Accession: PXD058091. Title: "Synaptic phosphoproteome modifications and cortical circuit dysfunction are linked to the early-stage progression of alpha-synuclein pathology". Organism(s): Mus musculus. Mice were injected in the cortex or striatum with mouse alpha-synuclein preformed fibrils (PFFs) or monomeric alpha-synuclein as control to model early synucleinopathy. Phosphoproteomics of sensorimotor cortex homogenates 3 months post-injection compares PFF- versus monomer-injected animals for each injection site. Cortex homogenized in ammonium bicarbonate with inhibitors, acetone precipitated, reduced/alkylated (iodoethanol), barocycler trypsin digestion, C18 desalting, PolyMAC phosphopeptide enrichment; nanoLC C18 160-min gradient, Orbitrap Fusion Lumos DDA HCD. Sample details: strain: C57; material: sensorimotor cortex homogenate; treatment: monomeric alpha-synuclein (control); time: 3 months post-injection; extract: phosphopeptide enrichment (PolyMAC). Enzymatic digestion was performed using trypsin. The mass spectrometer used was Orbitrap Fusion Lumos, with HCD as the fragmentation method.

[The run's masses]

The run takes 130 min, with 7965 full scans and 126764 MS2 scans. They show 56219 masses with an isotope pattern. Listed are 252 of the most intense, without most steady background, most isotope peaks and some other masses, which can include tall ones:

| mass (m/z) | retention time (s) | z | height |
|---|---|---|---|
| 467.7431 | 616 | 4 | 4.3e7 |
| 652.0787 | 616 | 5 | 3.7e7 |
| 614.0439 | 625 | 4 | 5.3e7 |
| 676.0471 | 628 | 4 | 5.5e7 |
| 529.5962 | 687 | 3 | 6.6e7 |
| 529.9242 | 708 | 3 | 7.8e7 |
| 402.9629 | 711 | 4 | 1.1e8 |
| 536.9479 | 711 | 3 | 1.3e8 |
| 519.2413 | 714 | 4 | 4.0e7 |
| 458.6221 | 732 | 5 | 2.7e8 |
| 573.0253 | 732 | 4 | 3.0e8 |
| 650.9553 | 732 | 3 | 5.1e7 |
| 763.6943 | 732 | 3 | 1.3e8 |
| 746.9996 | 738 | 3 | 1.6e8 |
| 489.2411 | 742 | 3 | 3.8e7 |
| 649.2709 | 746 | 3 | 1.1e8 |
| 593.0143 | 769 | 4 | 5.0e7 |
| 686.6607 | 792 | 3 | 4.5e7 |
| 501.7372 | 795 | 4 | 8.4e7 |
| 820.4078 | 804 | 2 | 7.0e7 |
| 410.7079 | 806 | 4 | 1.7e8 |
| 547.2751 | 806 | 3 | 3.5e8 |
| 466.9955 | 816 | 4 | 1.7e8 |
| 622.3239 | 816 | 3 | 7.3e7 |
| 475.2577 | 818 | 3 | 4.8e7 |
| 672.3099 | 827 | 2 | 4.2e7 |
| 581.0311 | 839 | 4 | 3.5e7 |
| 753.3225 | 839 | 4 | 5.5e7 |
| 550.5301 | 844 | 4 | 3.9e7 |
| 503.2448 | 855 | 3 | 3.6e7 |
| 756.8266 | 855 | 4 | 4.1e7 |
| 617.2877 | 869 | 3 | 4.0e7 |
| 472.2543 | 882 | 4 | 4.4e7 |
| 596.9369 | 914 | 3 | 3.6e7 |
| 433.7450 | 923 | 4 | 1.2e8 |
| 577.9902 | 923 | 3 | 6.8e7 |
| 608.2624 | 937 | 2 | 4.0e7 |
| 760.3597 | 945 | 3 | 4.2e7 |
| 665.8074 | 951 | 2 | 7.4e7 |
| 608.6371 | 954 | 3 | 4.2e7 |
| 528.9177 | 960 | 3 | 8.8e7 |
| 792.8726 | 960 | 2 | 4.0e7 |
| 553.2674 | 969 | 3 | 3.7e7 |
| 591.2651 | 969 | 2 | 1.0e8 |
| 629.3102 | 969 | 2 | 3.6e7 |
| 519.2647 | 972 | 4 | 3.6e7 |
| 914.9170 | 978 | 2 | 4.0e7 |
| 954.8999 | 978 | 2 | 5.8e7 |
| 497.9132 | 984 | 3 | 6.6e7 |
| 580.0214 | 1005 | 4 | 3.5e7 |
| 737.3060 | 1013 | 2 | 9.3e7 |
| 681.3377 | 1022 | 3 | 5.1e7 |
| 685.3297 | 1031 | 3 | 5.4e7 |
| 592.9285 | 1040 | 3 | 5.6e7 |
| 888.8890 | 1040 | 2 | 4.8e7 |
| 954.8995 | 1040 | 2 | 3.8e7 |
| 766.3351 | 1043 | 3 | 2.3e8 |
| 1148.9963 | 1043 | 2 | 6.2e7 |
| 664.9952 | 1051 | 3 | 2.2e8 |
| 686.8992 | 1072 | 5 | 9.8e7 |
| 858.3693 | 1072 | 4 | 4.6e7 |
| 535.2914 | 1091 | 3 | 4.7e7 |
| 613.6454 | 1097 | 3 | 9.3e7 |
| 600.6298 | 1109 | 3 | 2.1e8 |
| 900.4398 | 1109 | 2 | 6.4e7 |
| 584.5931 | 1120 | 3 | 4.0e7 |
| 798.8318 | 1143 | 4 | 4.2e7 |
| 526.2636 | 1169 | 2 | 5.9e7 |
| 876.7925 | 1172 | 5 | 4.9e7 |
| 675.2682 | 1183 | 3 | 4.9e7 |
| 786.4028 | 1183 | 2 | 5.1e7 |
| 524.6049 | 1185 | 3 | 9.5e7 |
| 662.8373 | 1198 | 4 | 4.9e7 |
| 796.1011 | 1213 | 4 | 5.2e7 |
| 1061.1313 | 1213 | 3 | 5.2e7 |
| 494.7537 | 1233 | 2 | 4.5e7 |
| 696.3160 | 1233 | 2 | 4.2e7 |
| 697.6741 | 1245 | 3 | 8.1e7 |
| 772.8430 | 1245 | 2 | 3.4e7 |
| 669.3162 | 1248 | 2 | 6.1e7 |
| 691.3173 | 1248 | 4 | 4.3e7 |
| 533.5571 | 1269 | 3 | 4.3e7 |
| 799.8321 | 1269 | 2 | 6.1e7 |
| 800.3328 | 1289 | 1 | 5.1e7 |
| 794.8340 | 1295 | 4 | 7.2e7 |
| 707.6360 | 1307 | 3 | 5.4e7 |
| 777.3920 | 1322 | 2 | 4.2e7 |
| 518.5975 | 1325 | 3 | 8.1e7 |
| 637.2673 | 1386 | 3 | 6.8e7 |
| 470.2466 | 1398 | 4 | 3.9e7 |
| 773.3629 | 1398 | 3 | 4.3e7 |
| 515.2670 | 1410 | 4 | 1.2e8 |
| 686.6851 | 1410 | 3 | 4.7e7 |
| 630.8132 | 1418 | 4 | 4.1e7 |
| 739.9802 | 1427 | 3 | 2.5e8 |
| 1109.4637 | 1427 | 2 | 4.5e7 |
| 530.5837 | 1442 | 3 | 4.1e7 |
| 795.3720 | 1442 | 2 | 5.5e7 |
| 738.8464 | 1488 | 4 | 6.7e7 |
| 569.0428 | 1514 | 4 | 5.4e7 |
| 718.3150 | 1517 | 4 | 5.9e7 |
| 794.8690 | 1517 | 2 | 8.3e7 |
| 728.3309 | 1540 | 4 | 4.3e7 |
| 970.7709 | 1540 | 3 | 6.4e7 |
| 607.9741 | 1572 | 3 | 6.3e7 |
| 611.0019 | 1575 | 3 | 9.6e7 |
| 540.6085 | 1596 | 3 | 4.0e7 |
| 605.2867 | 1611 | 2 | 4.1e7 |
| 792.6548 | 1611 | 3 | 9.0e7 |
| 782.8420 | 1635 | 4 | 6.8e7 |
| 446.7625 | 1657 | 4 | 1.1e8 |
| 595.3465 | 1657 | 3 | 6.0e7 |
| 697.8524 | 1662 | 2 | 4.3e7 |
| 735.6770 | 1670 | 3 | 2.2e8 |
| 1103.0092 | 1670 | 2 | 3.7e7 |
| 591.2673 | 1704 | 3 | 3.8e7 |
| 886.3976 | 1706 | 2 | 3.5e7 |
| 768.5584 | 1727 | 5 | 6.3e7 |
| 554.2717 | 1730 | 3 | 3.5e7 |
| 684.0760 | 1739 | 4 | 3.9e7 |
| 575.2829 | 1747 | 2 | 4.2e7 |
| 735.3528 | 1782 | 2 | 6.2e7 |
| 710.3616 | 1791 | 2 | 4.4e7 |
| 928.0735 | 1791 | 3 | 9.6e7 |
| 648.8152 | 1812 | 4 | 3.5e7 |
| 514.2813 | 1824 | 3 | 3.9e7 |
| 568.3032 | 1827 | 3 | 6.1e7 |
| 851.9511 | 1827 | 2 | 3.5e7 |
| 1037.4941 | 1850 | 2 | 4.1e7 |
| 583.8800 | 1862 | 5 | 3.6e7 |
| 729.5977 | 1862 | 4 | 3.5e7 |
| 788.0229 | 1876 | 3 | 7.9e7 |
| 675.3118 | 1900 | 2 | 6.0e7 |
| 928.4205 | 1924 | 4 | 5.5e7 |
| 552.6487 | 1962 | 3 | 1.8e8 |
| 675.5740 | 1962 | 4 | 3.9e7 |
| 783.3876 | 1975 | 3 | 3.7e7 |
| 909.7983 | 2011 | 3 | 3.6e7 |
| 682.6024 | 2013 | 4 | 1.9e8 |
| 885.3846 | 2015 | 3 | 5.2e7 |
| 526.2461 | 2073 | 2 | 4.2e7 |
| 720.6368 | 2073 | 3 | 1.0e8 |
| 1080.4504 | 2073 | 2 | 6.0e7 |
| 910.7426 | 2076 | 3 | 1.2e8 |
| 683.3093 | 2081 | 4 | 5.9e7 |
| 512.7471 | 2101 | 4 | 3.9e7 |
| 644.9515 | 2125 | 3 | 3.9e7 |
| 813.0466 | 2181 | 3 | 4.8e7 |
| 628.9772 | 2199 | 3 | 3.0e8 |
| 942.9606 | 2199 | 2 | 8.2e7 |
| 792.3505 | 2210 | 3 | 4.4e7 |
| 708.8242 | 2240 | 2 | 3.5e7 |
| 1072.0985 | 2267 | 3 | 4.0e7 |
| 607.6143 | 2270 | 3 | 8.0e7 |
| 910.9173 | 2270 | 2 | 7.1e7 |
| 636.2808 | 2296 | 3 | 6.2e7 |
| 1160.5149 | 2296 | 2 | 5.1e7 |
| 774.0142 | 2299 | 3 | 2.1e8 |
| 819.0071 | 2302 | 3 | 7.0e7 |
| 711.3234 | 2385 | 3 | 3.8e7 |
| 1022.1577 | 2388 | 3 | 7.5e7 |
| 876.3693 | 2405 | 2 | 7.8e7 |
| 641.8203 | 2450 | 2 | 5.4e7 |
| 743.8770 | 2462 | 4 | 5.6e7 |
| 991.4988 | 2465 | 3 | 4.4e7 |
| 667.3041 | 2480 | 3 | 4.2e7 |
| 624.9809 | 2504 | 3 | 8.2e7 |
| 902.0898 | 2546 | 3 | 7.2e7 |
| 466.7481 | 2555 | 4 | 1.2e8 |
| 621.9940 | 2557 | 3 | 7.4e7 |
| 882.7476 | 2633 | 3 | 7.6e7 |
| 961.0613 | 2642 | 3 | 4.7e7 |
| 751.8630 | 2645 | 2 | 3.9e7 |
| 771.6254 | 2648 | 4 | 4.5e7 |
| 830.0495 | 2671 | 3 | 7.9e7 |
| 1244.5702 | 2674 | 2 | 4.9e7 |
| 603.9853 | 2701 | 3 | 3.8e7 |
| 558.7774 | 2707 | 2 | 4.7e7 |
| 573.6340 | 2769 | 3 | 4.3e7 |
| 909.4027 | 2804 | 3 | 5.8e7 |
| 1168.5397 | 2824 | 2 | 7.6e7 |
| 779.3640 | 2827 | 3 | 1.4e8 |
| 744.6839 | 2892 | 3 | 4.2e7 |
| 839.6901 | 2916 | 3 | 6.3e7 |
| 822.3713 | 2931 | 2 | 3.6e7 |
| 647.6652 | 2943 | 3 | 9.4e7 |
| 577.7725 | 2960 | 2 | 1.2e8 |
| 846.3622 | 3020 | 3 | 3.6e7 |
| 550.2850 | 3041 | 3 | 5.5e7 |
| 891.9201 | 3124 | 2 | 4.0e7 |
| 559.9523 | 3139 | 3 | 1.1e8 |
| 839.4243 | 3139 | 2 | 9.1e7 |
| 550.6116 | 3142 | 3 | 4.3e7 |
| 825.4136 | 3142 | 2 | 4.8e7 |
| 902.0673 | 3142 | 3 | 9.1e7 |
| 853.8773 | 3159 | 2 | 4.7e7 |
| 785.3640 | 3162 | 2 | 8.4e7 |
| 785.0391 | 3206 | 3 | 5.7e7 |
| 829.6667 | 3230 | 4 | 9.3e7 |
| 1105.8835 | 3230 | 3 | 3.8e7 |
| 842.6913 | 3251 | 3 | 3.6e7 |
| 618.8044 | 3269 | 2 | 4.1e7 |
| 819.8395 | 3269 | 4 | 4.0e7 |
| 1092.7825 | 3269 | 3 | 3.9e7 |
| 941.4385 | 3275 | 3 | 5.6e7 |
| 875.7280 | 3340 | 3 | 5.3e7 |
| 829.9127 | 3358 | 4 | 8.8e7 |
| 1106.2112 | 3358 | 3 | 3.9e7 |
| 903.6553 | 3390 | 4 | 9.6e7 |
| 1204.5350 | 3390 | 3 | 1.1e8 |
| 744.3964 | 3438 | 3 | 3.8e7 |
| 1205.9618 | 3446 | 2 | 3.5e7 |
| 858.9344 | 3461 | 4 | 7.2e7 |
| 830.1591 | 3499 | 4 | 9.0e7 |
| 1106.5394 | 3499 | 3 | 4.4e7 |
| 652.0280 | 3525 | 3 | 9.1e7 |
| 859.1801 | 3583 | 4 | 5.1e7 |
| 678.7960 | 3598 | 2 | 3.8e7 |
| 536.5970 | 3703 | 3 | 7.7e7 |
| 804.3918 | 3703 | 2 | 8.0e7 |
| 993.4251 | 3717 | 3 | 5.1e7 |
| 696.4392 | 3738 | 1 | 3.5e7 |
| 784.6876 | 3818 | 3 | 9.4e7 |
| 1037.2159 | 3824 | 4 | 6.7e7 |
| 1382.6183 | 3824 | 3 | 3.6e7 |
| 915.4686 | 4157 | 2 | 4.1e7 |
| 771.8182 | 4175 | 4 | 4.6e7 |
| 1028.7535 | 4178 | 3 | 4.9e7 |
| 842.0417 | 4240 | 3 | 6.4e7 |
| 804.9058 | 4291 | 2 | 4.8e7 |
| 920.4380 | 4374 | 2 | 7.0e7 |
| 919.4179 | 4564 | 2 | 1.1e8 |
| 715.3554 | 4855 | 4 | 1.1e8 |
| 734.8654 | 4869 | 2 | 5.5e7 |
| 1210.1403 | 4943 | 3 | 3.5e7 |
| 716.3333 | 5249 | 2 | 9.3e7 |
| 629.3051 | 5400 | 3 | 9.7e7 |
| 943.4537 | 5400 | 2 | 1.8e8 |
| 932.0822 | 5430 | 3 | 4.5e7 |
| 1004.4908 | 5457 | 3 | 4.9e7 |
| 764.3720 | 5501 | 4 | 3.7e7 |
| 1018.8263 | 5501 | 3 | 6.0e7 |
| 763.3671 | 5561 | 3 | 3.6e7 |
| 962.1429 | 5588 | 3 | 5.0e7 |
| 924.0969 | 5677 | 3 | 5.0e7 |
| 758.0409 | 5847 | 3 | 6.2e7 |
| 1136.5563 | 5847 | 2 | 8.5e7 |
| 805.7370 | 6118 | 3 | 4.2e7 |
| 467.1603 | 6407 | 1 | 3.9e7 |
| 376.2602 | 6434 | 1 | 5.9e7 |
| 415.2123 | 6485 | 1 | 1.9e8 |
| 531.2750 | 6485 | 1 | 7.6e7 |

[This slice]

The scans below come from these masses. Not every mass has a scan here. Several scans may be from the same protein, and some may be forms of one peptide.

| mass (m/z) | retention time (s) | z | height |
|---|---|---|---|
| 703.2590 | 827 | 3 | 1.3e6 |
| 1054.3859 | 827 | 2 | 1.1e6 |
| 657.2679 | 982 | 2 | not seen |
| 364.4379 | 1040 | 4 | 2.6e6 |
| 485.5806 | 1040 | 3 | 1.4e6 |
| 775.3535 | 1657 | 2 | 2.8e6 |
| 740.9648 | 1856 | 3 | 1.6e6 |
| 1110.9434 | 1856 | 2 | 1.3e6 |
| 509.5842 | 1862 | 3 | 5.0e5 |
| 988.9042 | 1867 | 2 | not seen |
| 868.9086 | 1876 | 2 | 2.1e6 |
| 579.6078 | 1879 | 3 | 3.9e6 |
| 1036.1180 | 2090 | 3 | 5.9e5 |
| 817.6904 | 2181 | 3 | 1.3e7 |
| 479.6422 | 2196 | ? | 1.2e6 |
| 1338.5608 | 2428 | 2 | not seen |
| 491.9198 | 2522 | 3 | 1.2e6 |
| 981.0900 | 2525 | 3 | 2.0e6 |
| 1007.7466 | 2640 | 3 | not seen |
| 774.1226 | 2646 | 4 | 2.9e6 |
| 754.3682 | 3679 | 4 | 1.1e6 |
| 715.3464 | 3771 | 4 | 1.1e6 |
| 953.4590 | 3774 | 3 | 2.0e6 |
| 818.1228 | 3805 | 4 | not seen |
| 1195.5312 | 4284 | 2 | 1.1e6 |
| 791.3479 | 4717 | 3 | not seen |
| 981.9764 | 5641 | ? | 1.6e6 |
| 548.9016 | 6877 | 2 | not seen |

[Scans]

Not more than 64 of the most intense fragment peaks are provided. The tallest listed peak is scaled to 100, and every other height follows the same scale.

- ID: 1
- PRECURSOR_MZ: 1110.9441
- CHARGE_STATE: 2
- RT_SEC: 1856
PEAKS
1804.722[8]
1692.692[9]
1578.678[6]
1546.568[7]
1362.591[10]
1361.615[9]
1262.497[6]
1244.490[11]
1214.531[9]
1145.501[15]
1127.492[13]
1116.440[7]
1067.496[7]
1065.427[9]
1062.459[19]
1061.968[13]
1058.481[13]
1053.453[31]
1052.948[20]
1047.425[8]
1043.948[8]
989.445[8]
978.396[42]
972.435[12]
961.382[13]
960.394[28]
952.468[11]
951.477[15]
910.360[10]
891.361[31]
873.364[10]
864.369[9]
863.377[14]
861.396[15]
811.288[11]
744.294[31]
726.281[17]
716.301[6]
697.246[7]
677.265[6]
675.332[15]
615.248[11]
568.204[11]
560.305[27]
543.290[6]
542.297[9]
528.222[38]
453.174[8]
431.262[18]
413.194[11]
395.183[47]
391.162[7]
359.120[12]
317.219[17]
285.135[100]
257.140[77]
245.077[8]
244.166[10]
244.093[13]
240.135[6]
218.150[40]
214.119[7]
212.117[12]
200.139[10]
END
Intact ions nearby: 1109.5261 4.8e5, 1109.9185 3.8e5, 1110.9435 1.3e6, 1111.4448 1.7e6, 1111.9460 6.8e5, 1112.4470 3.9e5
Interpreted peaks:
mz,ion
218.150,y2
317.219,y3
431.262,y4
560.305,y5
675.332,y6
861.396,y8
989.445,y9
285.135,b2
413.194,b3
528.222,b4
615.248,b5
744.294,b6
891.361,b7
978.396,b8
1065.427,b9
200.139,y2-H2O
542.297,y5-H2O
972.435,y9-NH3
1058.481,y10-H3PO4
1145.501,y11-H3PO4
395.183,b3-H2O
726.281,b6-H2O
960.394,b8-H2O
1047.425,b9-H2O
1262.497,b11-H3PO4
257.140,a2
716.301,a6
214.119,internal NV
244.093,internal QD
245.077,internal ED
359.120,internal DEN
391.162,internal FQD
Possible peptides:
1. HFQDSEFSSS[+79.9663]QGEDENVAK (98%)
Protein: Soluble lamin-associated protein of 75 kDa (Fam169a, Q5XG69)

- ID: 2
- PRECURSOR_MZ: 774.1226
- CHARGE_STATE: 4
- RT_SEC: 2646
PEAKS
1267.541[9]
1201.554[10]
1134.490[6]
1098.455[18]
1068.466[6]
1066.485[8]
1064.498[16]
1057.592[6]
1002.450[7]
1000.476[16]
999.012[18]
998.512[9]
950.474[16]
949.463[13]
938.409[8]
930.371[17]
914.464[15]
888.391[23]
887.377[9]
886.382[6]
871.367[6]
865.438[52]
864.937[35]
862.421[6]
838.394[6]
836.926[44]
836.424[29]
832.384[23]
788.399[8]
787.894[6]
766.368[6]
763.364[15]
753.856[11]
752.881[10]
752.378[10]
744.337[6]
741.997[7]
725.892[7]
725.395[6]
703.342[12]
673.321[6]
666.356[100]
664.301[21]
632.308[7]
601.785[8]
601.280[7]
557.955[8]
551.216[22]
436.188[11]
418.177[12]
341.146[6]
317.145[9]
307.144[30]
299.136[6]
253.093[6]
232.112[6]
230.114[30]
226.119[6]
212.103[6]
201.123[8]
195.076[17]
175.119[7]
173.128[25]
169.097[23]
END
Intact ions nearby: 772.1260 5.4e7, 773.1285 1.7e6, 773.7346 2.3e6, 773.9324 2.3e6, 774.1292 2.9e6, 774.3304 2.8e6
Interpreted peaks:
mz,ion
175.119,y1
666.356,y11(2+)
752.378,y13(2+)
787.894,y14(2+)
836.424,y15(2+)
557.955,y15(3+)
864.937,y16(2+)
914.464,y17(2+)
998.512,y19(2+)
169.097,b2
930.371,b9
1098.455,b11
1057.592,y9-NH3
632.308,b7-H3PO4
703.342,b8-H3PO4
832.384,b9-H3PO4
1000.476,b11-H3PO4
226.119,internal GPA
341.146,internal PAGD
752.881,y13(2+) 13C
788.399,y14(2+) 13C
836.926,y15(2+) 13C
865.438,y16(2+) 13C
999.012,y19(2+) 13C
Possible peptides:
1. APES[+79.9663]PPAAEPAPAVGPAGDPC[+57.0215]PPRQPQPVR (90%)
Protein: Polymerase (RNA) II (DNA directed) polypeptide M (Polr2m, A0A3B2WBC6)

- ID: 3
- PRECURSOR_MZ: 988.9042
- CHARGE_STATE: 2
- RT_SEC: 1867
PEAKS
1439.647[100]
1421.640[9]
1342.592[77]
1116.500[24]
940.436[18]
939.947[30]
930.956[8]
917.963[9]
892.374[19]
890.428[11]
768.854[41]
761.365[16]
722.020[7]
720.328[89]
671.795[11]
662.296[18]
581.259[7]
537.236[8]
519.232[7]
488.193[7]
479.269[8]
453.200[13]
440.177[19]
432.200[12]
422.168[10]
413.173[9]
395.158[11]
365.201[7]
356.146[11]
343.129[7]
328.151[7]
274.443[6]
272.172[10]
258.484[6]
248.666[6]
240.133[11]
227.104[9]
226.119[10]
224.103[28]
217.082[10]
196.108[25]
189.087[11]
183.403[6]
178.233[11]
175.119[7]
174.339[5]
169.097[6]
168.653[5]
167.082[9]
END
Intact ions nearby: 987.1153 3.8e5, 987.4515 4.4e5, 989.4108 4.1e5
Interpreted peaks:
mz,ion
175.119,y1
272.172,y2
432.200,y3
662.296,y5
761.365,y6
1116.500,y9
1342.592,y11
671.795,y11(2+)
1439.647,y12
720.328,y12(2+)
768.854,y13(2+)
217.082,b2
1421.640,y12-H2O
343.129,b4-H3PO4
440.177,b5-H3PO4
537.236,b6-H3PO4
892.374,b9-H3PO4
189.087,a2
227.104,internal PE
356.146,internal PEE
453.200,internal PPEE
Possible peptides:
1. SEGS[+79.9663]PPPEEPEVTEC[+57.0215]PR (95%)
Protein: Signal-induced proliferation-associated 1-like protein 2 (Sipa1l2, Q80TE4)

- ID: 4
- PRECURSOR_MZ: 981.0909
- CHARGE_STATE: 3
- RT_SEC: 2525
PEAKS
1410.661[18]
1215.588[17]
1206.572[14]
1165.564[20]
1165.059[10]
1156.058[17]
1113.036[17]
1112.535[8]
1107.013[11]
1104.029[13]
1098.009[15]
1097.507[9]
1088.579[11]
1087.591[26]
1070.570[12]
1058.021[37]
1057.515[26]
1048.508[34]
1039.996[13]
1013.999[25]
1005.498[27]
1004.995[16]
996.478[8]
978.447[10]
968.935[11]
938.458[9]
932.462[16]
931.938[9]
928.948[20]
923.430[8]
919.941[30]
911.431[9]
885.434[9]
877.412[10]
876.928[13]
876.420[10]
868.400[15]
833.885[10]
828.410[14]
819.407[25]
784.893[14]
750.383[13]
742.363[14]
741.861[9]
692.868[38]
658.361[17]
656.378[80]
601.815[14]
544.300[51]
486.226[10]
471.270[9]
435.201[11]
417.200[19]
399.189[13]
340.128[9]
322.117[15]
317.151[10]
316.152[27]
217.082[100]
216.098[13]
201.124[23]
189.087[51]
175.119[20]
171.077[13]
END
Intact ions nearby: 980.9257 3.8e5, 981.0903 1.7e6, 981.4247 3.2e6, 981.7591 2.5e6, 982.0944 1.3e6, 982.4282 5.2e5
Interpreted peaks:
mz,ion
175.119,y1
656.378,y6
1087.591,y10
544.300,y10(2+)
601.815,y11(2+)
658.361,y12(2+)
741.861,y13(2+)
217.082,b2
316.152,b3
417.200,b4
1070.570,y10-NH3
692.868,y13-H3PO4(2+)
750.383,y14-H3PO4(2+)
833.885,y15-H3PO4(2+)
399.189,b4-H2O
486.226,b5-H2O
189.087,a2
201.124,internal VT
216.098,internal SQ
742.363,y13(2+) 13C
Possible peptides:
1. SEVTSQSGLSNSS[+79.9663]DS[+79.9663]LDSSTRPPSVTR (70%)
2. SEVTSQSGLSNS[+79.9663]SDS[+79.9663]LDSSTRPPSVTR (10%)
The fragments leave the site open.
Protein: Disks large-associated protein 4 (Dlgap4, B1AZP2), if the peptide is right

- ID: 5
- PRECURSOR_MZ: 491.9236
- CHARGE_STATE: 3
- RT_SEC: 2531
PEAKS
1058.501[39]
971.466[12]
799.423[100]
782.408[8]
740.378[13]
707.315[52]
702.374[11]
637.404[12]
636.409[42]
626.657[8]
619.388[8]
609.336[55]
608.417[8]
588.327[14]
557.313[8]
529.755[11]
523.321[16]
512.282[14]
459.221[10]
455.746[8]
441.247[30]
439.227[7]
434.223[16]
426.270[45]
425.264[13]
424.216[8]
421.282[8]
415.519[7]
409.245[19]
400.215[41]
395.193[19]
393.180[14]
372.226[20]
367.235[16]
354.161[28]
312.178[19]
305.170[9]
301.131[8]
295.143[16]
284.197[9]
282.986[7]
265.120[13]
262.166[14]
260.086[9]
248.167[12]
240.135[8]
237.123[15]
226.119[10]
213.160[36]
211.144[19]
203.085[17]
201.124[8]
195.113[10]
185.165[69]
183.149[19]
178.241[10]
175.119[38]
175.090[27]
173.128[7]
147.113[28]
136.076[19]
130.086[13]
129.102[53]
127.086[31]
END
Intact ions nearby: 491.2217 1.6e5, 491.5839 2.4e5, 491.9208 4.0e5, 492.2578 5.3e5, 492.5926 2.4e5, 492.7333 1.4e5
Interpreted peaks:
mz,ion
147.113,y1
372.226,y3
707.315,y6
354.161,y6(2+)
426.270,b4
523.321,b5
262.166,b5(2+)
636.409,b6
129.102,y1-H2O
130.086,y1-NH3
441.247,y4-H3PO4
512.282,y5-H3PO4
609.336,y6-H3PO4
305.170,y6-H3PO4(2+)
740.378,y7-H3PO4
409.245,b4-NH3
619.388,b6-NH3
608.417,a6
421.282,internal PIPI
Possible peptides:
1. SKPIPIMPAS[+79.9663]PQK (99%)
Protein: Dynamin-1-like protein (Dnm1l, Q8K1M6)
Apparently also in the isolation window: VLAMSGDPNYLHR, 3+, precursor 491.58. Ions: y1 175.119, b2 213.160, b3 284.197, y2 312.178, y3 425.264, y4 588.327, y5 702.374, y6 799.423, y8 971.466, y9 1058.501

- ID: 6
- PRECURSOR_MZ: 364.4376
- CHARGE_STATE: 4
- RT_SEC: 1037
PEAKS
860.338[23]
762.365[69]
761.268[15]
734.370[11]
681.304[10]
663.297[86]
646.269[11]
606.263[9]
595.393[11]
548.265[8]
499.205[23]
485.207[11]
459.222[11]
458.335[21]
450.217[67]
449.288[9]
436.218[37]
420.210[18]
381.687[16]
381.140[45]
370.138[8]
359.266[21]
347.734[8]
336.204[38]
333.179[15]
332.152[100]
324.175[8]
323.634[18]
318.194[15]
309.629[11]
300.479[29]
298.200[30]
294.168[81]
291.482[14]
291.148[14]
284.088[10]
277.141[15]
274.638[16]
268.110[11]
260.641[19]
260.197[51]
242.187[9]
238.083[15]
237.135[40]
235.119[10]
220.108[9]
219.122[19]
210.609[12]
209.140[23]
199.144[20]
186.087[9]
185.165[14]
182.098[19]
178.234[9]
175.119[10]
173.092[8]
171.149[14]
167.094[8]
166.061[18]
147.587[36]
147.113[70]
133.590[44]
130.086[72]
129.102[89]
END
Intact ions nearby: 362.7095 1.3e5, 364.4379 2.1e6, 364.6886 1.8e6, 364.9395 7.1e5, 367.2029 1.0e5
Interpreted peaks:
mz,ion
147.113,y1
260.197,y2
359.266,y3
458.335,y4
595.393,y5
298.200,y5(2+)
347.734,y6(2+)
291.148,y10(4+)
294.168,b2
147.587,b2(2+)
761.268,b6
381.140,b6(2+)
860.338,b7
499.205,b8(2+)
129.102,y1-H2O
130.086,y1-NH3
242.187,y2-H2O
277.141,b2-NH3
182.098,b3-H3PO4(2+)
420.210,b4-H3PO4
210.609,b4-H3PO4(2+)
548.265,b5-H3PO4
274.638,b5-H3PO4(2+)
663.297,b6-H3PO4
332.152,b6-H3PO4(2+)
762.365,b7-H3PO4
381.687,b7-H3PO4(2+)
450.217,b8-H3PO4(2+)
171.149,internal VV-CO
186.087,internal GQ
199.144,internal VV
209.140,internal VH-CO
237.135,internal VH
336.204,internal VHV
449.288,internal HVVL
Possible peptides:
1. RHS[+79.9663]GQDVHVVLK (99%)
Protein: NSFL1 cofactor p47 (Nsfl1c, Q9CZ44)

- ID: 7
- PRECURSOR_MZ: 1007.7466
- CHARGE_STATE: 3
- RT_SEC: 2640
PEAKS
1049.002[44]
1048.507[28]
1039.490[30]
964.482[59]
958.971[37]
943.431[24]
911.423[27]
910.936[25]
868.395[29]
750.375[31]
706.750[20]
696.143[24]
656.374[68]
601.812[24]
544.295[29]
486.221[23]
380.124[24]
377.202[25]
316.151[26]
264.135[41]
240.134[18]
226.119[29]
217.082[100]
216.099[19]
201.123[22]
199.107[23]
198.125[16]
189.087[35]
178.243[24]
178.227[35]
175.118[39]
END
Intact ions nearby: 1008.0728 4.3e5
Interpreted peaks:
mz,ion
175.118,y1
656.374,y6
544.295,y10(2+)
601.812,y11(2+)
943.431,y17(2+)
217.082,b2
316.151,b3
750.375,y14-H2O(2+)
486.221,b5-H3PO4
189.087,a2
Possible peptides:
1. SEVTS[+79.9663]QSGLS[+79.9663]NS[+79.9663]SDSLDSSTRPPSVTR (15%)
2. SEVTS[+79.9663]QSGLSNS[+79.9663]SDS[+79.9663]LDSSTRPPSVTR (15%)
3. SEVTS[+79.9663]QS[+79.9663]GLSNS[+79.9663]SDSLDSSTRPPSVTR (15%)
4. SEVTS[+79.9663]QSGLSNS[+79.9663]S[+79.9663]DSLDSSTRPPSVTR (5%)
The fragments leave the site open.
Protein: Disks large-associated protein 4 (Dlgap4, B1AZP2), if the peptide is right

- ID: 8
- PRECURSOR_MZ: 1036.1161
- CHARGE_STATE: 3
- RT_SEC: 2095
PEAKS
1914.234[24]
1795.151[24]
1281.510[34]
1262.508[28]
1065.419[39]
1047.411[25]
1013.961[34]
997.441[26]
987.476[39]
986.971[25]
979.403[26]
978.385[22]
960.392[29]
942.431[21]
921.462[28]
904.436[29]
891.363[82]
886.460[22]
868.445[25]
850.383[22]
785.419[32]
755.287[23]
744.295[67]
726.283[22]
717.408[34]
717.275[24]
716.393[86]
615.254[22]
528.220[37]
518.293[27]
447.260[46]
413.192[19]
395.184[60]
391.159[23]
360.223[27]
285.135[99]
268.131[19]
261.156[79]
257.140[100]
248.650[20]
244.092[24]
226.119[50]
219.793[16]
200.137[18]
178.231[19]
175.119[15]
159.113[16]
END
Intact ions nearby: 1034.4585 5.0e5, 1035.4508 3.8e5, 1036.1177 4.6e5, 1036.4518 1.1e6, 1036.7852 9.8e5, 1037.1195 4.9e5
Against scan 1, the neutral mass is about 885.45 Da heavier. Shared peaks include that scan's b2, b3, b4, b5, b6, b7 and b9.
Interpreted peaks:
mz,ion
261.156,y2
360.223,y3
447.260,y4
518.293,y5
716.393,y7
285.135,b2
413.192,b3
528.220,b4
615.254,b5
744.295,b6
891.363,b7
1065.419,b9
785.419,y8-H3PO4
886.460,y9-H3PO4
395.184,b3-H2O
726.283,b6-H2O
960.392,b8-H2O
1047.411,b9-H2O
1262.508,b11-H2O
257.140,a2
200.137,internal AK
244.092,internal QD
391.159,internal FQD
Possible peptides:
1. HFQDSEFSSSQGEDENVAKTS[+79.9663]PTASVNK (95%)
Protein: Soluble lamin-associated protein of 75 kDa (Fam169a, Q5XG69)

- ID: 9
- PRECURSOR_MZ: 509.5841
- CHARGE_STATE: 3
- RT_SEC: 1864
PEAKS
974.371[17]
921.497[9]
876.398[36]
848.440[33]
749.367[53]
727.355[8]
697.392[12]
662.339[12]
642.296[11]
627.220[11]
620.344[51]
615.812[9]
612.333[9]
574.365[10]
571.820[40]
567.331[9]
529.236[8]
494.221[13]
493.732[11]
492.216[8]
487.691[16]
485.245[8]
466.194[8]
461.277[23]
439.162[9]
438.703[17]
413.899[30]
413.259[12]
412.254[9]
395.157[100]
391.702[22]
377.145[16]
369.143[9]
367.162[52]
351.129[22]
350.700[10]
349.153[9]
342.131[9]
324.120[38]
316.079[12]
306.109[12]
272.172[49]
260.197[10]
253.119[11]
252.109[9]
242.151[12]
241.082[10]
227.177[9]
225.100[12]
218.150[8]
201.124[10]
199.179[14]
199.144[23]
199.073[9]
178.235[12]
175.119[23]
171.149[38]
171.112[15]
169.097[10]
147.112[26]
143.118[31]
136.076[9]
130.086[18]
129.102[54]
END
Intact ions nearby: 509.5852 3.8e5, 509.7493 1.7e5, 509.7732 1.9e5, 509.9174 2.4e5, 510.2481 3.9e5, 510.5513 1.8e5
Interpreted peaks:
mz,ion
175.119,y1
272.172,y2
439.162,y3
306.109,y5(2+)
974.371,y8
487.691,y8(2+)
199.144,b2
642.296,y6-H3PO4
876.398,y8-H3PO4
438.703,y8-H3PO4(2+)
615.812,y11-H3PO4(2+)
171.149,a2
492.216,internal QPHE
Possible peptides:
1. VVIIQPHEDGS[+79.9663]PR (99%)
Protein: Signal-induced proliferation-associated 1-like protein 2 (Sipa1l2, Q80TE4)

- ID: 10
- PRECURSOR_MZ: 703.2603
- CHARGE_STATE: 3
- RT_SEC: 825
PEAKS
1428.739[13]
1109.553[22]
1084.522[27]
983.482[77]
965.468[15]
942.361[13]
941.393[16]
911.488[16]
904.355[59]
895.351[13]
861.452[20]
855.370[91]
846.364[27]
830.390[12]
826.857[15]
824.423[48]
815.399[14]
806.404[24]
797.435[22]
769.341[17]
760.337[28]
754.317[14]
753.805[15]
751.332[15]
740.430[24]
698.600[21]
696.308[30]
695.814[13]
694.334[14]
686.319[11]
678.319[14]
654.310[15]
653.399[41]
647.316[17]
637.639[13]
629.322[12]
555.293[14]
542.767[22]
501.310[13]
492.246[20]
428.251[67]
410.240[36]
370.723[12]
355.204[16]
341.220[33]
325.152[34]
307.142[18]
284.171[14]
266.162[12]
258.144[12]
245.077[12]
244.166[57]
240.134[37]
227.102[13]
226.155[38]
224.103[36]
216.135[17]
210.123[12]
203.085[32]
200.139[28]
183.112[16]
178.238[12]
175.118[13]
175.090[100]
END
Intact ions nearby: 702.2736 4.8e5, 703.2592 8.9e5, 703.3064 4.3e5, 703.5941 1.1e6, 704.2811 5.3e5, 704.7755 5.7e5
Interpreted peaks:
mz,ion
244.166,y2
428.251,y4
653.399,y6
740.430,y7
911.488,y10
203.085,b2
226.155,y2-H2O
410.240,y4-H2O
1109.553,y12-H3PO4
753.805,y15-H3PO4(2+)
904.355,y18-H3PO4(2+)
175.090,a2
Possible peptides:
1. AMGDEDS[+79.9663]DES[+79.9663]GGGSPKPSPK (90%)
Protein: Disks large-associated protein 4 (Dlgap4, B1AZP2)

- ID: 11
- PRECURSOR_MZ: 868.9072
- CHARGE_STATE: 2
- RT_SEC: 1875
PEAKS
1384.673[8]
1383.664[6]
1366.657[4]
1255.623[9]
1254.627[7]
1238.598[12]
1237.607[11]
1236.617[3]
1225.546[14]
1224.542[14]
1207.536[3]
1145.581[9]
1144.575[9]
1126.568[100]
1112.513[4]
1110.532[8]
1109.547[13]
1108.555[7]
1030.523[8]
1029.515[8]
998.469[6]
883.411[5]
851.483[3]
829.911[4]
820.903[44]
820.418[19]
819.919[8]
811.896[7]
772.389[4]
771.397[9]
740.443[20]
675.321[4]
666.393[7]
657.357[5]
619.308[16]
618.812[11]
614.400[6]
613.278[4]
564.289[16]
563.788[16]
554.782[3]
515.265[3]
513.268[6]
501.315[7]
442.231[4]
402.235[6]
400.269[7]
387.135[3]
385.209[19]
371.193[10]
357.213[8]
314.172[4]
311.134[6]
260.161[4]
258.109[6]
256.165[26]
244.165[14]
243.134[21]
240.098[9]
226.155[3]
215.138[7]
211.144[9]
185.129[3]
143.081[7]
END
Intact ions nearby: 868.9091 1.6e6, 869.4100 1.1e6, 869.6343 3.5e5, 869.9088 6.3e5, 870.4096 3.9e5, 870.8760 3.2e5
Interpreted peaks:
mz,ion
244.165,y2
400.269,y3
501.315,y4
614.400,y5
1224.542,y10
143.081,b2
256.165,b3
385.209,b4
513.268,b5
226.155,y2-H2O
740.443,y7-H3PO4
820.418,y7-H2O
1029.515,y9-H3PO4
515.265,y9-H3PO4(2+)
1126.568,y10-H3PO4
1207.536,y10-NH3
563.788,y10-H3PO4(2+)
1254.627,y11-H3PO4
1383.664,y12-H3PO4
357.213,a4
819.919,parent-H3PO4(2+)
185.129,internal AL
215.138,internal LT
240.098,internal EQ-H2O
243.134,internal LE
258.109,internal EQ
314.172,internal ALE
371.193,internal LEQ
387.135,internal PC[+57.0215]E
442.231,internal ALEQ
564.289,y10-H3PO4(2+) 13C
1030.523,y9-H3PO4 13C
1225.546,y10 13C
1255.623,y11-H3PO4 13C
1384.673,y12-H3PO4 13C
Possible peptides:
1. AALEQPC[+57.0215]EGS[+79.9663]LTRPK (99%)
Protein: Complexin-2 (Cplx2, P84086)

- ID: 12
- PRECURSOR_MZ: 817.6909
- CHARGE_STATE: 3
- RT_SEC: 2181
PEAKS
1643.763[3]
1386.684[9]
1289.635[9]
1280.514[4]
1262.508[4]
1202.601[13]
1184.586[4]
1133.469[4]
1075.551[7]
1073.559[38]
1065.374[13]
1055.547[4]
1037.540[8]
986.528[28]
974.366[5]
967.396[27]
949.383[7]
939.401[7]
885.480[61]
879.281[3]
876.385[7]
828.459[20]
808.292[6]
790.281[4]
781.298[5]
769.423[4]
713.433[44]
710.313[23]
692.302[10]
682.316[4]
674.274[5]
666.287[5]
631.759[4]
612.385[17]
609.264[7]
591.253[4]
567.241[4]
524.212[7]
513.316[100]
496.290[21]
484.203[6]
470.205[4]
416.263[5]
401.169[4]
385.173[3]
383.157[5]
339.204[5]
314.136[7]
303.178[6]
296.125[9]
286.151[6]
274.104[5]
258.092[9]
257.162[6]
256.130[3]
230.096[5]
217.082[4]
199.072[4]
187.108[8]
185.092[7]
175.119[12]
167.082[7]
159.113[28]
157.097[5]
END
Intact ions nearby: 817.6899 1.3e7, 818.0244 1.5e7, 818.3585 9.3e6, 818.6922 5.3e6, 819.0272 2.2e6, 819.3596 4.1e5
Interpreted peaks:
mz,ion
175.119,y1
303.178,y2
416.263,y3
513.316,y4
257.162,y4(2+)
612.385,y5
713.433,y6
828.459,y7
885.480,y8
986.528,y9
1073.559,y10
1202.601,y11
1289.635,y12
1386.684,y13
1643.763,y15
187.108,b2
808.292,b7
1065.374,b9
286.151,y2-NH3
496.290,y4-NH3
1055.547,y10-H2O
1184.586,y11-H2O
256.130,b3-H3PO4
385.173,b4-H3PO4
609.264,b6-H3PO4
710.313,b7-H3PO4
790.281,b7-H2O
967.396,b9-H3PO4
484.203,b9-H3PO4(2+)
1280.514,b12-H3PO4
159.113,a2
157.097,internal PS-CO
167.082,internal PS-H2O
185.092,internal PS
199.072,internal ES-H2O
217.082,internal ES
230.096,internal PC[+57.0215]-CO
258.092,internal PC[+57.0215]
274.104,internal TGD
296.125,internal PSE-H2O
314.136,internal PSE
339.204,internal PLQ
401.169,internal PSES
Possible peptides:
1. SVS[+79.9663]ESHTPC[+57.0215]PSESTGDTVPLQR (50%)
2. SVSES[+79.9663]HTPC[+57.0215]PSESTGDTVPLQR (35%)
3. SVSESHT[+79.9663]PC[+57.0215]PSESTGDTVPLQR (10%)
The fragments leave the site open.
Protein: TBC1 domain family member 22A (Tbc1d22a, Q8R5A6)

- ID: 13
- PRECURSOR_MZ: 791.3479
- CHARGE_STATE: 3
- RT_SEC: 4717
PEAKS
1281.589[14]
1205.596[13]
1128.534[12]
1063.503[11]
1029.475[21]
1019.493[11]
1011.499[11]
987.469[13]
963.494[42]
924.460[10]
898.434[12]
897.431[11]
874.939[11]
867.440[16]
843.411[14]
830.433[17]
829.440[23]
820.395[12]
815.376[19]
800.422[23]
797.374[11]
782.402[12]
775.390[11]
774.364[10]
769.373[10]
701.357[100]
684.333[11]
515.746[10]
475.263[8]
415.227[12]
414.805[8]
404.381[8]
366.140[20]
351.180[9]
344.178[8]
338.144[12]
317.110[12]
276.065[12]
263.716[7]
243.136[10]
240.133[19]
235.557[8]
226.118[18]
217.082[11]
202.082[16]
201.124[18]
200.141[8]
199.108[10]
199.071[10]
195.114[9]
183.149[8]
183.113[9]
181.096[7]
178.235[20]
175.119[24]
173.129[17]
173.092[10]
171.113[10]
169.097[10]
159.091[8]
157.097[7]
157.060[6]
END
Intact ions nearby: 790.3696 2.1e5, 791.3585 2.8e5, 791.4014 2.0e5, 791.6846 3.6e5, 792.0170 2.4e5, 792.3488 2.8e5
Interpreted peaks:
mz,ion
175.119,y1
475.263,y4
701.357,y6
351.180,y6(2+)
800.422,y7
963.494,y8
1205.596,y10
684.333,y6-NH3
782.402,y7-H2O
366.140,b4-H2O
Possible peptides:
1. [-17.0265]-QNSATESADS[+79.9663]IEIYVPEAQTR (35%)
2. [-17.0265]-QNS[+79.9663]ATESADSIEIYVPEAQTR (25%)
3. [-17.0265]-QNSATES[+79.9663]ADSIEIYVPEAQTR (25%)
4. [-17.0265]-QNSAT[+79.9663]ESADSIEIYVPEAQTR (10%)
The fragments leave the site open.
Protein: Disks large-associated protein 4 (Dlgap4, B1AZP2)

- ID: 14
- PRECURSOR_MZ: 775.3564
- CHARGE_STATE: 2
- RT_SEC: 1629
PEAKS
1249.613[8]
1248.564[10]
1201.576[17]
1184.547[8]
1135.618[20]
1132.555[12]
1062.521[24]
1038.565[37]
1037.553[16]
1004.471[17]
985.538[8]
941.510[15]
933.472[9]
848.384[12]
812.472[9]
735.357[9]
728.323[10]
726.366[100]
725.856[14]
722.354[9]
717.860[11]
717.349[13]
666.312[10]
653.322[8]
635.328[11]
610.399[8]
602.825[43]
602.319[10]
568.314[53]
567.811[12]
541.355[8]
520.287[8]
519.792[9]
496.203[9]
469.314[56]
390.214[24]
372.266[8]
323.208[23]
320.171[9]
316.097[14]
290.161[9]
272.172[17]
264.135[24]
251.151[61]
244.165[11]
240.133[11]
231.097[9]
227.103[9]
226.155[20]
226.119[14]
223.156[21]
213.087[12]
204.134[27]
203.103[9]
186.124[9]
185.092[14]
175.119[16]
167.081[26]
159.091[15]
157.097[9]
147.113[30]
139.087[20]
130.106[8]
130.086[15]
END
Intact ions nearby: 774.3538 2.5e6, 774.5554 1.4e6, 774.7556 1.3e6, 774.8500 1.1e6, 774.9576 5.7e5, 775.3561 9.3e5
Interpreted peaks:
mz,ion
147.113,y1
204.134,y2
390.214,y3
848.384,y7
1004.471,y9
1132.555,y10
251.151,b2
130.086,y1-NH3
186.124,y2-H2O
1201.576,y11-H3PO4
320.171,b3-H3PO4
933.472,b9-H3PO4
1062.521,b10-H3PO4
653.322,b12-H3PO4(2+)
223.156,a2
726.366,parent-H3PO4(2+)
159.091,imm W
Possible peptides:
1. HLS[+79.9663]KGVEAEEWGK (99%)
Protein: a variant or close relative of Dynamin-1-like protein (Dnm1l, Q8K1M6)

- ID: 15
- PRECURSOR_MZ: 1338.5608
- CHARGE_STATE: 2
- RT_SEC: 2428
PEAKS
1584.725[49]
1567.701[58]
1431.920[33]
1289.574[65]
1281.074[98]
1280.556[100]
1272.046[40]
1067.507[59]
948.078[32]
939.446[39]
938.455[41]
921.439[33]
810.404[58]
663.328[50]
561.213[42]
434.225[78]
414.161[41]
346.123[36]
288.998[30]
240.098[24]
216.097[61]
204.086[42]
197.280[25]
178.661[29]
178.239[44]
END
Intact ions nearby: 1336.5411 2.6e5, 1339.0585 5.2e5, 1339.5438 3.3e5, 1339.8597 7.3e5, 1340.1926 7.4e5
Interpreted peaks:
mz,ion
434.225,y4
663.328,y6
810.404,y7
938.455,y8
1067.507,y9
216.097,b2
561.213,b5
414.161,b4-H2O
346.123,internal SEE
Possible peptides:
1. SQSEEQSEASS[+79.9663]EHLEQFTQSAEK (35%)
2. SQSEEQS[+79.9663]EASSEHLEQFTQSAEK (30%)
3. SQSEEQSEAS[+79.9663]SEHLEQFTQSAEK (20%)
The fragments leave the site open.
Protein: Soluble lamin-associated protein of 75 kDa (Fam169a, Q5XG69)

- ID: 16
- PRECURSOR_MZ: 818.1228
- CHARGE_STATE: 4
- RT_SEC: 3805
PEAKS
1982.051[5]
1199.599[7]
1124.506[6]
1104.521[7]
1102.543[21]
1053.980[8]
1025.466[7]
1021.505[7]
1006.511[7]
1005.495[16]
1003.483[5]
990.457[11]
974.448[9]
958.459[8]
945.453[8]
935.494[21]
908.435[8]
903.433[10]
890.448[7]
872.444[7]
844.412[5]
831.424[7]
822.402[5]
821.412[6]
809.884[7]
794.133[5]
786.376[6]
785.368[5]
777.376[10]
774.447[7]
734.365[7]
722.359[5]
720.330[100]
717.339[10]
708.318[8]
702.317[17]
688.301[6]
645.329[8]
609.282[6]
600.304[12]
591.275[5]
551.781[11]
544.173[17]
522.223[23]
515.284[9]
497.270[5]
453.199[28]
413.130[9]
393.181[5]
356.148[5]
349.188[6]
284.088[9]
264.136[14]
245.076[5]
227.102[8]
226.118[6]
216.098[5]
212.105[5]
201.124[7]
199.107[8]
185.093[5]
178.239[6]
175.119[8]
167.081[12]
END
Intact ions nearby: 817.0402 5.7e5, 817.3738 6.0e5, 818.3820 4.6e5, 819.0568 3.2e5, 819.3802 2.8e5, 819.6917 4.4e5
Interpreted peaks:
mz,ion
175.119,y1
821.412,y8
908.435,y9
1005.495,y10
1102.543,y11
551.781,y11(2+)
1199.599,y12
600.304,y12(2+)
688.301,b7
645.329,y6-H2O
Possible peptides:
1. AIQAGC[+57.0215]SQEEDSVSLQSLS[+79.9663]PPPSTGSLSNSR (15%)
2. AIQAGC[+57.0215]SQEEDS[+79.9663]VSLQSLSPPPSTGSLSNSR (15%)
3. AIQAGC[+57.0215]SQEEDSVS[+79.9663]LQSLSPPPSTGSLSNSR (15%)
4. AIQAGC[+57.0215]SQEEDSVSLQS[+79.9663]LSPPPSTGSLSNSR (10%)
The fragments leave the site open.
Protein: Disks large-associated protein 4 (Dlgap4, B1AZP2), if the peptide is right

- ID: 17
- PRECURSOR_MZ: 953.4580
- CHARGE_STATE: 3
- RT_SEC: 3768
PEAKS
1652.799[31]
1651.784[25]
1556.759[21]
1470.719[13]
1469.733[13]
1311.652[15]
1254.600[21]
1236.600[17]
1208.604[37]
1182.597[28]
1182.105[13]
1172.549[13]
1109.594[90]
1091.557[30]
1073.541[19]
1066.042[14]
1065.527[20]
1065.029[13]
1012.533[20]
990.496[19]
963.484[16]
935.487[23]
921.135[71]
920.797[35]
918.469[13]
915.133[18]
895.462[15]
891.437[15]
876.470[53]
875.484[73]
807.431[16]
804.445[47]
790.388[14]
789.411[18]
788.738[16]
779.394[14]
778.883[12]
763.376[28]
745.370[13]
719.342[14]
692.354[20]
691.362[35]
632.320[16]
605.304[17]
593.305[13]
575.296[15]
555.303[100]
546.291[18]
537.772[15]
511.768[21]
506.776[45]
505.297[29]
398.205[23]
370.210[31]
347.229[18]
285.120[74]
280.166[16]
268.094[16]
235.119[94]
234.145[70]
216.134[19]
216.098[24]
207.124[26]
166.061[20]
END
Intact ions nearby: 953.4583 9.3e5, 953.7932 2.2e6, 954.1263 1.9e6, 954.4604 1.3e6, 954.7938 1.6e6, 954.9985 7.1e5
Interpreted peaks:
mz,ion
234.145,y2
347.229,y3
505.297,y5
691.362,y7
804.445,y8
875.484,y9
1012.533,y10
506.776,y10(2+)
1109.594,y11
555.303,y11(2+)
1311.652,y13
1469.733,y15
1556.759,y16
778.883,y16(2+)
935.487,y19(2+)
1065.029,y22(2+)
1182.105,y24(2+)
216.098,b2
216.134,y2-H2O
546.291,y11-H2O(2+)
1652.799,y17-NH3
285.120,b3-H3PO4
398.205,b4-H3PO4
632.320,b6-H3PO4
719.342,b7-H3PO4
790.388,b8-H3PO4
891.437,b9-H3PO4
990.496,b10-H3PO4
1091.557,b11-H3PO4
1651.784,b17-H3PO4
920.797,parent-H3PO4(3+)
207.124,internal PH-CO
235.119,internal PH
593.305,internal PHSATV
605.304,internal PHALAD
921.135,parent-H3PO4(3+) 13C
1065.527,y22(2+) 13C
1182.597,y24(2+) 13C
Possible peptides:
1. SQS[+79.9663]LPHSATVTLSGTSDPHALADSALSK (85%)
2. S[+79.9663]QSLPHSATVTLSGTSDPHALADSALSK (10%)
The fragments leave the site open.
Protein: TBC1 domain family member 22A (Tbc1d22a, Q8R5A6)

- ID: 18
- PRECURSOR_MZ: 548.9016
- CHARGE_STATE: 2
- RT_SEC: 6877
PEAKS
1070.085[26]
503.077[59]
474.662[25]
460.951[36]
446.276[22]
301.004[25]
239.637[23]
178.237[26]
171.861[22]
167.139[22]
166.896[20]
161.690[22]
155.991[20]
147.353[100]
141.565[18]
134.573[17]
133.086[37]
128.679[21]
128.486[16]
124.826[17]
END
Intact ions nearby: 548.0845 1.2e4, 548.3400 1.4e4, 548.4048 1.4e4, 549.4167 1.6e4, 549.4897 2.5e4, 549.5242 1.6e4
Interpreted peaks: nothing assigned
Possible peptides: not identified

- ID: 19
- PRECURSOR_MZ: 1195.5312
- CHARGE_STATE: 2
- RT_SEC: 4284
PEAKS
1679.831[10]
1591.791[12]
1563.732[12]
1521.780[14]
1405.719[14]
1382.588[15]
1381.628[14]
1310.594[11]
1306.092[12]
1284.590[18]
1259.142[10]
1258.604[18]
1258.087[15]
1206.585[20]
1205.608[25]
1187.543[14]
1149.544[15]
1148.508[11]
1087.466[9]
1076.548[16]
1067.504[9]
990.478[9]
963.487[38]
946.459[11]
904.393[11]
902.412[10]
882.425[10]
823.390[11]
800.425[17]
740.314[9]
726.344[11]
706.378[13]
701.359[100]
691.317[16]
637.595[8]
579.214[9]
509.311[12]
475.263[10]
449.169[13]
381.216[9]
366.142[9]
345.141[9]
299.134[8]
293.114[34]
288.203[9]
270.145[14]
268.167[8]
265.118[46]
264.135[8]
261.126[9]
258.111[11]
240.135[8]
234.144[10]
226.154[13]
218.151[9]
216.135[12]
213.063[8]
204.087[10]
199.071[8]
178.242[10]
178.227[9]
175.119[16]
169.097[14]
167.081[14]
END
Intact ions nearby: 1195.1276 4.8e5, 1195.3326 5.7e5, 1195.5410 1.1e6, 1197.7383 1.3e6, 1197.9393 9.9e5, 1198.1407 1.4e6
Interpreted peaks:
mz,ion
175.119,y1
475.263,y4
701.359,y6
800.425,y7
963.487,y8
1205.608,y10
1405.719,y12
1591.791,y14
990.478,y18(2+)
946.459,y8-NH3
Possible peptides:
1. QNS[+79.9663]ATESADSIEIYVPEAQTR isolated at M+1 (30%)
2. QNSAT[+79.9663]ESADSIEIYVPEAQTR isolated at M+1 (20%)
3. QN[+0.9840]SATES[+79.9663]ADSIEIYVPEAQTR (15%)
4. Q[+0.9840]NSATES[+79.9663]ADSIEIYVPEAQTR (15%)
Protein: Disks large-associated protein 4 (Dlgap4, B1AZP2), if the peptide is right

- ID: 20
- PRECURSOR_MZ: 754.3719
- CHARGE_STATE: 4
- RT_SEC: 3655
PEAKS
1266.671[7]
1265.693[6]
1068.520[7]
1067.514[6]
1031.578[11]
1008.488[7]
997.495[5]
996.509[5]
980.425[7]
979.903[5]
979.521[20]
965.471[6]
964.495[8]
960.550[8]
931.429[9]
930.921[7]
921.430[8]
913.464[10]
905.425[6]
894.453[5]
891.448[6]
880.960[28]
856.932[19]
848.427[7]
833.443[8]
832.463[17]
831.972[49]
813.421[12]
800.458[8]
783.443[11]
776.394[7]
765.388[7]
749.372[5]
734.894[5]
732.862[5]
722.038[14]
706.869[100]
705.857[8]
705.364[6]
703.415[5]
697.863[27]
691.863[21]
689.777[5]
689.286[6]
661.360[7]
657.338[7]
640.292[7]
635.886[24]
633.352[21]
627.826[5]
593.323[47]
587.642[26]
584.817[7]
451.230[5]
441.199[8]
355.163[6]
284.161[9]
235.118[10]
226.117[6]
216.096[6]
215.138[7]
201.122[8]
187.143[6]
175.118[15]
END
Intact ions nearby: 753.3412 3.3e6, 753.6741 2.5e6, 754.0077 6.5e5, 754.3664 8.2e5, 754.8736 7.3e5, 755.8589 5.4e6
Interpreted peaks:
mz,ion
175.118,y1
960.550,y9
1031.578,y10
584.817,y11(2+)
1265.693,y12
633.352,y12(2+)
813.421,y16(2+)
856.932,y17(2+)
913.464,y18(2+)
216.096,b2
776.394,y15-NH3(2+)
848.427,y17-NH3(2+)
891.448,b9-H3PO4
Possible peptides:
1. SQS[+79.9663]LPHSATVTLSGTSDPHALADSALSKR (35%)
2. S[+79.9663]QSLPHSATVTLSGTSDPHALADSALSKR (20%)
3. SQSLPHS[+79.9663]ATVTLSGTSDPHALADSALSKR (15%)
4. SQSLPHSAT[+79.9663]VTLSGTSDPHALADSALSKR (10%)
The fragments leave the site open.
Protein: TBC1 domain family member 22A (Tbc1d22a, Q8R5A6)

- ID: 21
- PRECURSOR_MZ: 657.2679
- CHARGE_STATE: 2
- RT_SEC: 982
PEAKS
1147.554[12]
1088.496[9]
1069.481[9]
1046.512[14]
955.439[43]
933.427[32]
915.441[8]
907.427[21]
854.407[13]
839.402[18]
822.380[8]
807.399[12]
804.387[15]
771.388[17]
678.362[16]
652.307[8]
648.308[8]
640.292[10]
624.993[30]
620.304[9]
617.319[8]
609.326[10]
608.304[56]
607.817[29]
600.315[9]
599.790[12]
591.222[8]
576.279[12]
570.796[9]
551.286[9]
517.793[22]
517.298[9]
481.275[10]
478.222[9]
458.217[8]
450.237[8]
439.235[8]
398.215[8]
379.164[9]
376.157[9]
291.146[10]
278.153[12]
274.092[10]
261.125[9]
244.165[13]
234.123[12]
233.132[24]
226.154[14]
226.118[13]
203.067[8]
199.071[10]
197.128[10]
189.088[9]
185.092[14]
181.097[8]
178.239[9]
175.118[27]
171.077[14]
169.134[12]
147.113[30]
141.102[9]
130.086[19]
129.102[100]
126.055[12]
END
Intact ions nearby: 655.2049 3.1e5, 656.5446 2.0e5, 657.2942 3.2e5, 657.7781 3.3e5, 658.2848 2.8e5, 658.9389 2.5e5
Interpreted peaks:
mz,ion
147.113,y1
278.153,y2
450.237,y4
771.388,y7
261.125,b2
376.157,b3
129.102,y1-H2O
130.086,y1-NH3
955.439,y9-H3PO4
478.222,y9-H3PO4(2+)
197.128,b2-CH4SO
233.132,a2
Possible peptides:
1. M[+15.9949]LDS[+79.9663]PSHTAMK (98%)
Protein: HEAT repeat-containing protein 5B (Heatr5b, Q8C547)

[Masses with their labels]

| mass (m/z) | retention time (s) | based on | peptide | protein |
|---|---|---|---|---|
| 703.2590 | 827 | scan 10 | AMGDEDS[+79.9663]DES[+79.9663]GGGSPKPSPK | Dlgap4 |
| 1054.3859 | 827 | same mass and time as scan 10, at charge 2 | AMGDEDS[+79.9663]DES[+79.9663]GGGSPKPSPK | Dlgap4 |
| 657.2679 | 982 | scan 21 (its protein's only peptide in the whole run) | M[+15.9949]LDS[+79.9663]PSHTAMK | Heatr5b (rests on one peptide) |
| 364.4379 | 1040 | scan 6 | RHS[+79.9663]GQDVHVVLK | Nsfl1c |
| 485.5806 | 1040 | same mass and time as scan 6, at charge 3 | RHS[+79.9663]GQDVHVVLK | Nsfl1c |
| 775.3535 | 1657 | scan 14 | HLS[+79.9663]KGVEAEEWGK | a variant or close relative of Dnm1l |
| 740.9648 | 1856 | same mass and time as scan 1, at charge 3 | HFQDSEFSSS[+79.9663]QGEDENVAK | Fam169a |
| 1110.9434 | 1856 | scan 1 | HFQDSEFSSS[+79.9663]QGEDENVAK | Fam169a |
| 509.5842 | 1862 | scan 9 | VVIIQPHEDGS[+79.9663]PR | Sipa1l2 |
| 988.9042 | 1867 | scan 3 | SEGS[+79.9663]PPPEEPEVTEC[+57.0215]PR | Sipa1l2 |
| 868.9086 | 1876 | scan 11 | AALEQPC[+57.0215]EGS[+79.9663]LTRPK | Cplx2 |
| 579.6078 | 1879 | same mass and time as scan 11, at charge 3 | AALEQPC[+57.0215]EGS[+79.9663]LTRPK | Cplx2 |
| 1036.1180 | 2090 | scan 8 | HFQDSEFSSSQGEDENVAKTS[+79.9663]PTASVNK | Fam169a |
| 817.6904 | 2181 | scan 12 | SVS[+79.9663]ESHTPC[+57.0215]PSESTGDTVPLQR (site uncertain) | Tbc1d22a |
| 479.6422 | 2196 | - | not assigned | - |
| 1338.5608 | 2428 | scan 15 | SQSEEQSEASS[+79.9663]EHLEQFTQSAEK (site uncertain) | Fam169a |
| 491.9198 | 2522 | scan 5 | SKPIPIMPAS[+79.9663]PQK | Dnm1l |
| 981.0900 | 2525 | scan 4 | SEVTSQSGLSNSS[+79.9663]DS[+79.9663]LDSSTRPPSVTR (uncertain) | Dlgap4, if the peptide is right |
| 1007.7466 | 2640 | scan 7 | SEVTS[+79.9663]QSGLS[+79.9663]NS[+79.9663]SDSLDSSTRPPSVTR (only a guess) | Dlgap4, if the peptide is right |
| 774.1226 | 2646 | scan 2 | APES[+79.9663]PPAAEPAPAVGPAGDPC[+57.0215]PPRQPQPVR | Polr2m |
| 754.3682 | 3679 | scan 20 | SQS[+79.9663]LPHSATVTLSGTSDPHALADSALSKR (site uncertain) | Tbc1d22a |
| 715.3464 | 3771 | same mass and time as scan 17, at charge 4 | SQS[+79.9663]LPHSATVTLSGTSDPHALADSALSK (site uncertain) | Tbc1d22a |
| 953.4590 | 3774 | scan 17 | SQS[+79.9663]LPHSATVTLSGTSDPHALADSALSK (site uncertain) | Tbc1d22a |
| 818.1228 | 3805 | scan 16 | AIQAGC[+57.0215]SQEEDSVSLQSLS[+79.9663]PPPSTGSLSNSR (only a guess) | Dlgap4, if the peptide is right |
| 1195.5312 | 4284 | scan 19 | QNS[+79.9663]ATESADSIEIYVPEAQTR isolated at M+1 (only a guess) | Dlgap4, if the peptide is right |
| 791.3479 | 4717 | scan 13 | [-17.0265]-QNSATESADS[+79.9663]IEIYVPEAQTR (site uncertain) | Dlgap4 |
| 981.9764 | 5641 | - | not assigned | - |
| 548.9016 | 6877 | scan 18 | not assigned | - |

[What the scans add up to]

- Scans 1, 8 and 15: 3 peptides of Soluble lamin-associated protein of 75 kDa (Fam169a, Q5XG69). These scans cover residues 339-366 and 604-626 of its 665 residues.
- Scans 3 and 9: 2 peptides of Signal-induced proliferation-associated 1-like protein 2 (Sipa1l2, Q80TE4). These scans cover residues 1020-1032 and 1403-1419 of its 1722 residues.
- Scans 5 and 14: 2 peptides of Dynamin-1-like protein (Dnm1l, Q8K1M6) or of its close relatives.
- Scans 10 and 13: 2 peptides of Disks large-associated protein 4 (Dlgap4, B1AZP2). These scans cover residues 371-390 and 971-991 of its 992 residues. Scans 4, 7, 16 and 19 may belong here too.
- Scans 12, 17 and 20: 3 peptides of TBC1 domain family member 22A (Tbc1d22a, Q8R5A6). These scans cover residues 142-192 of its 516 residues.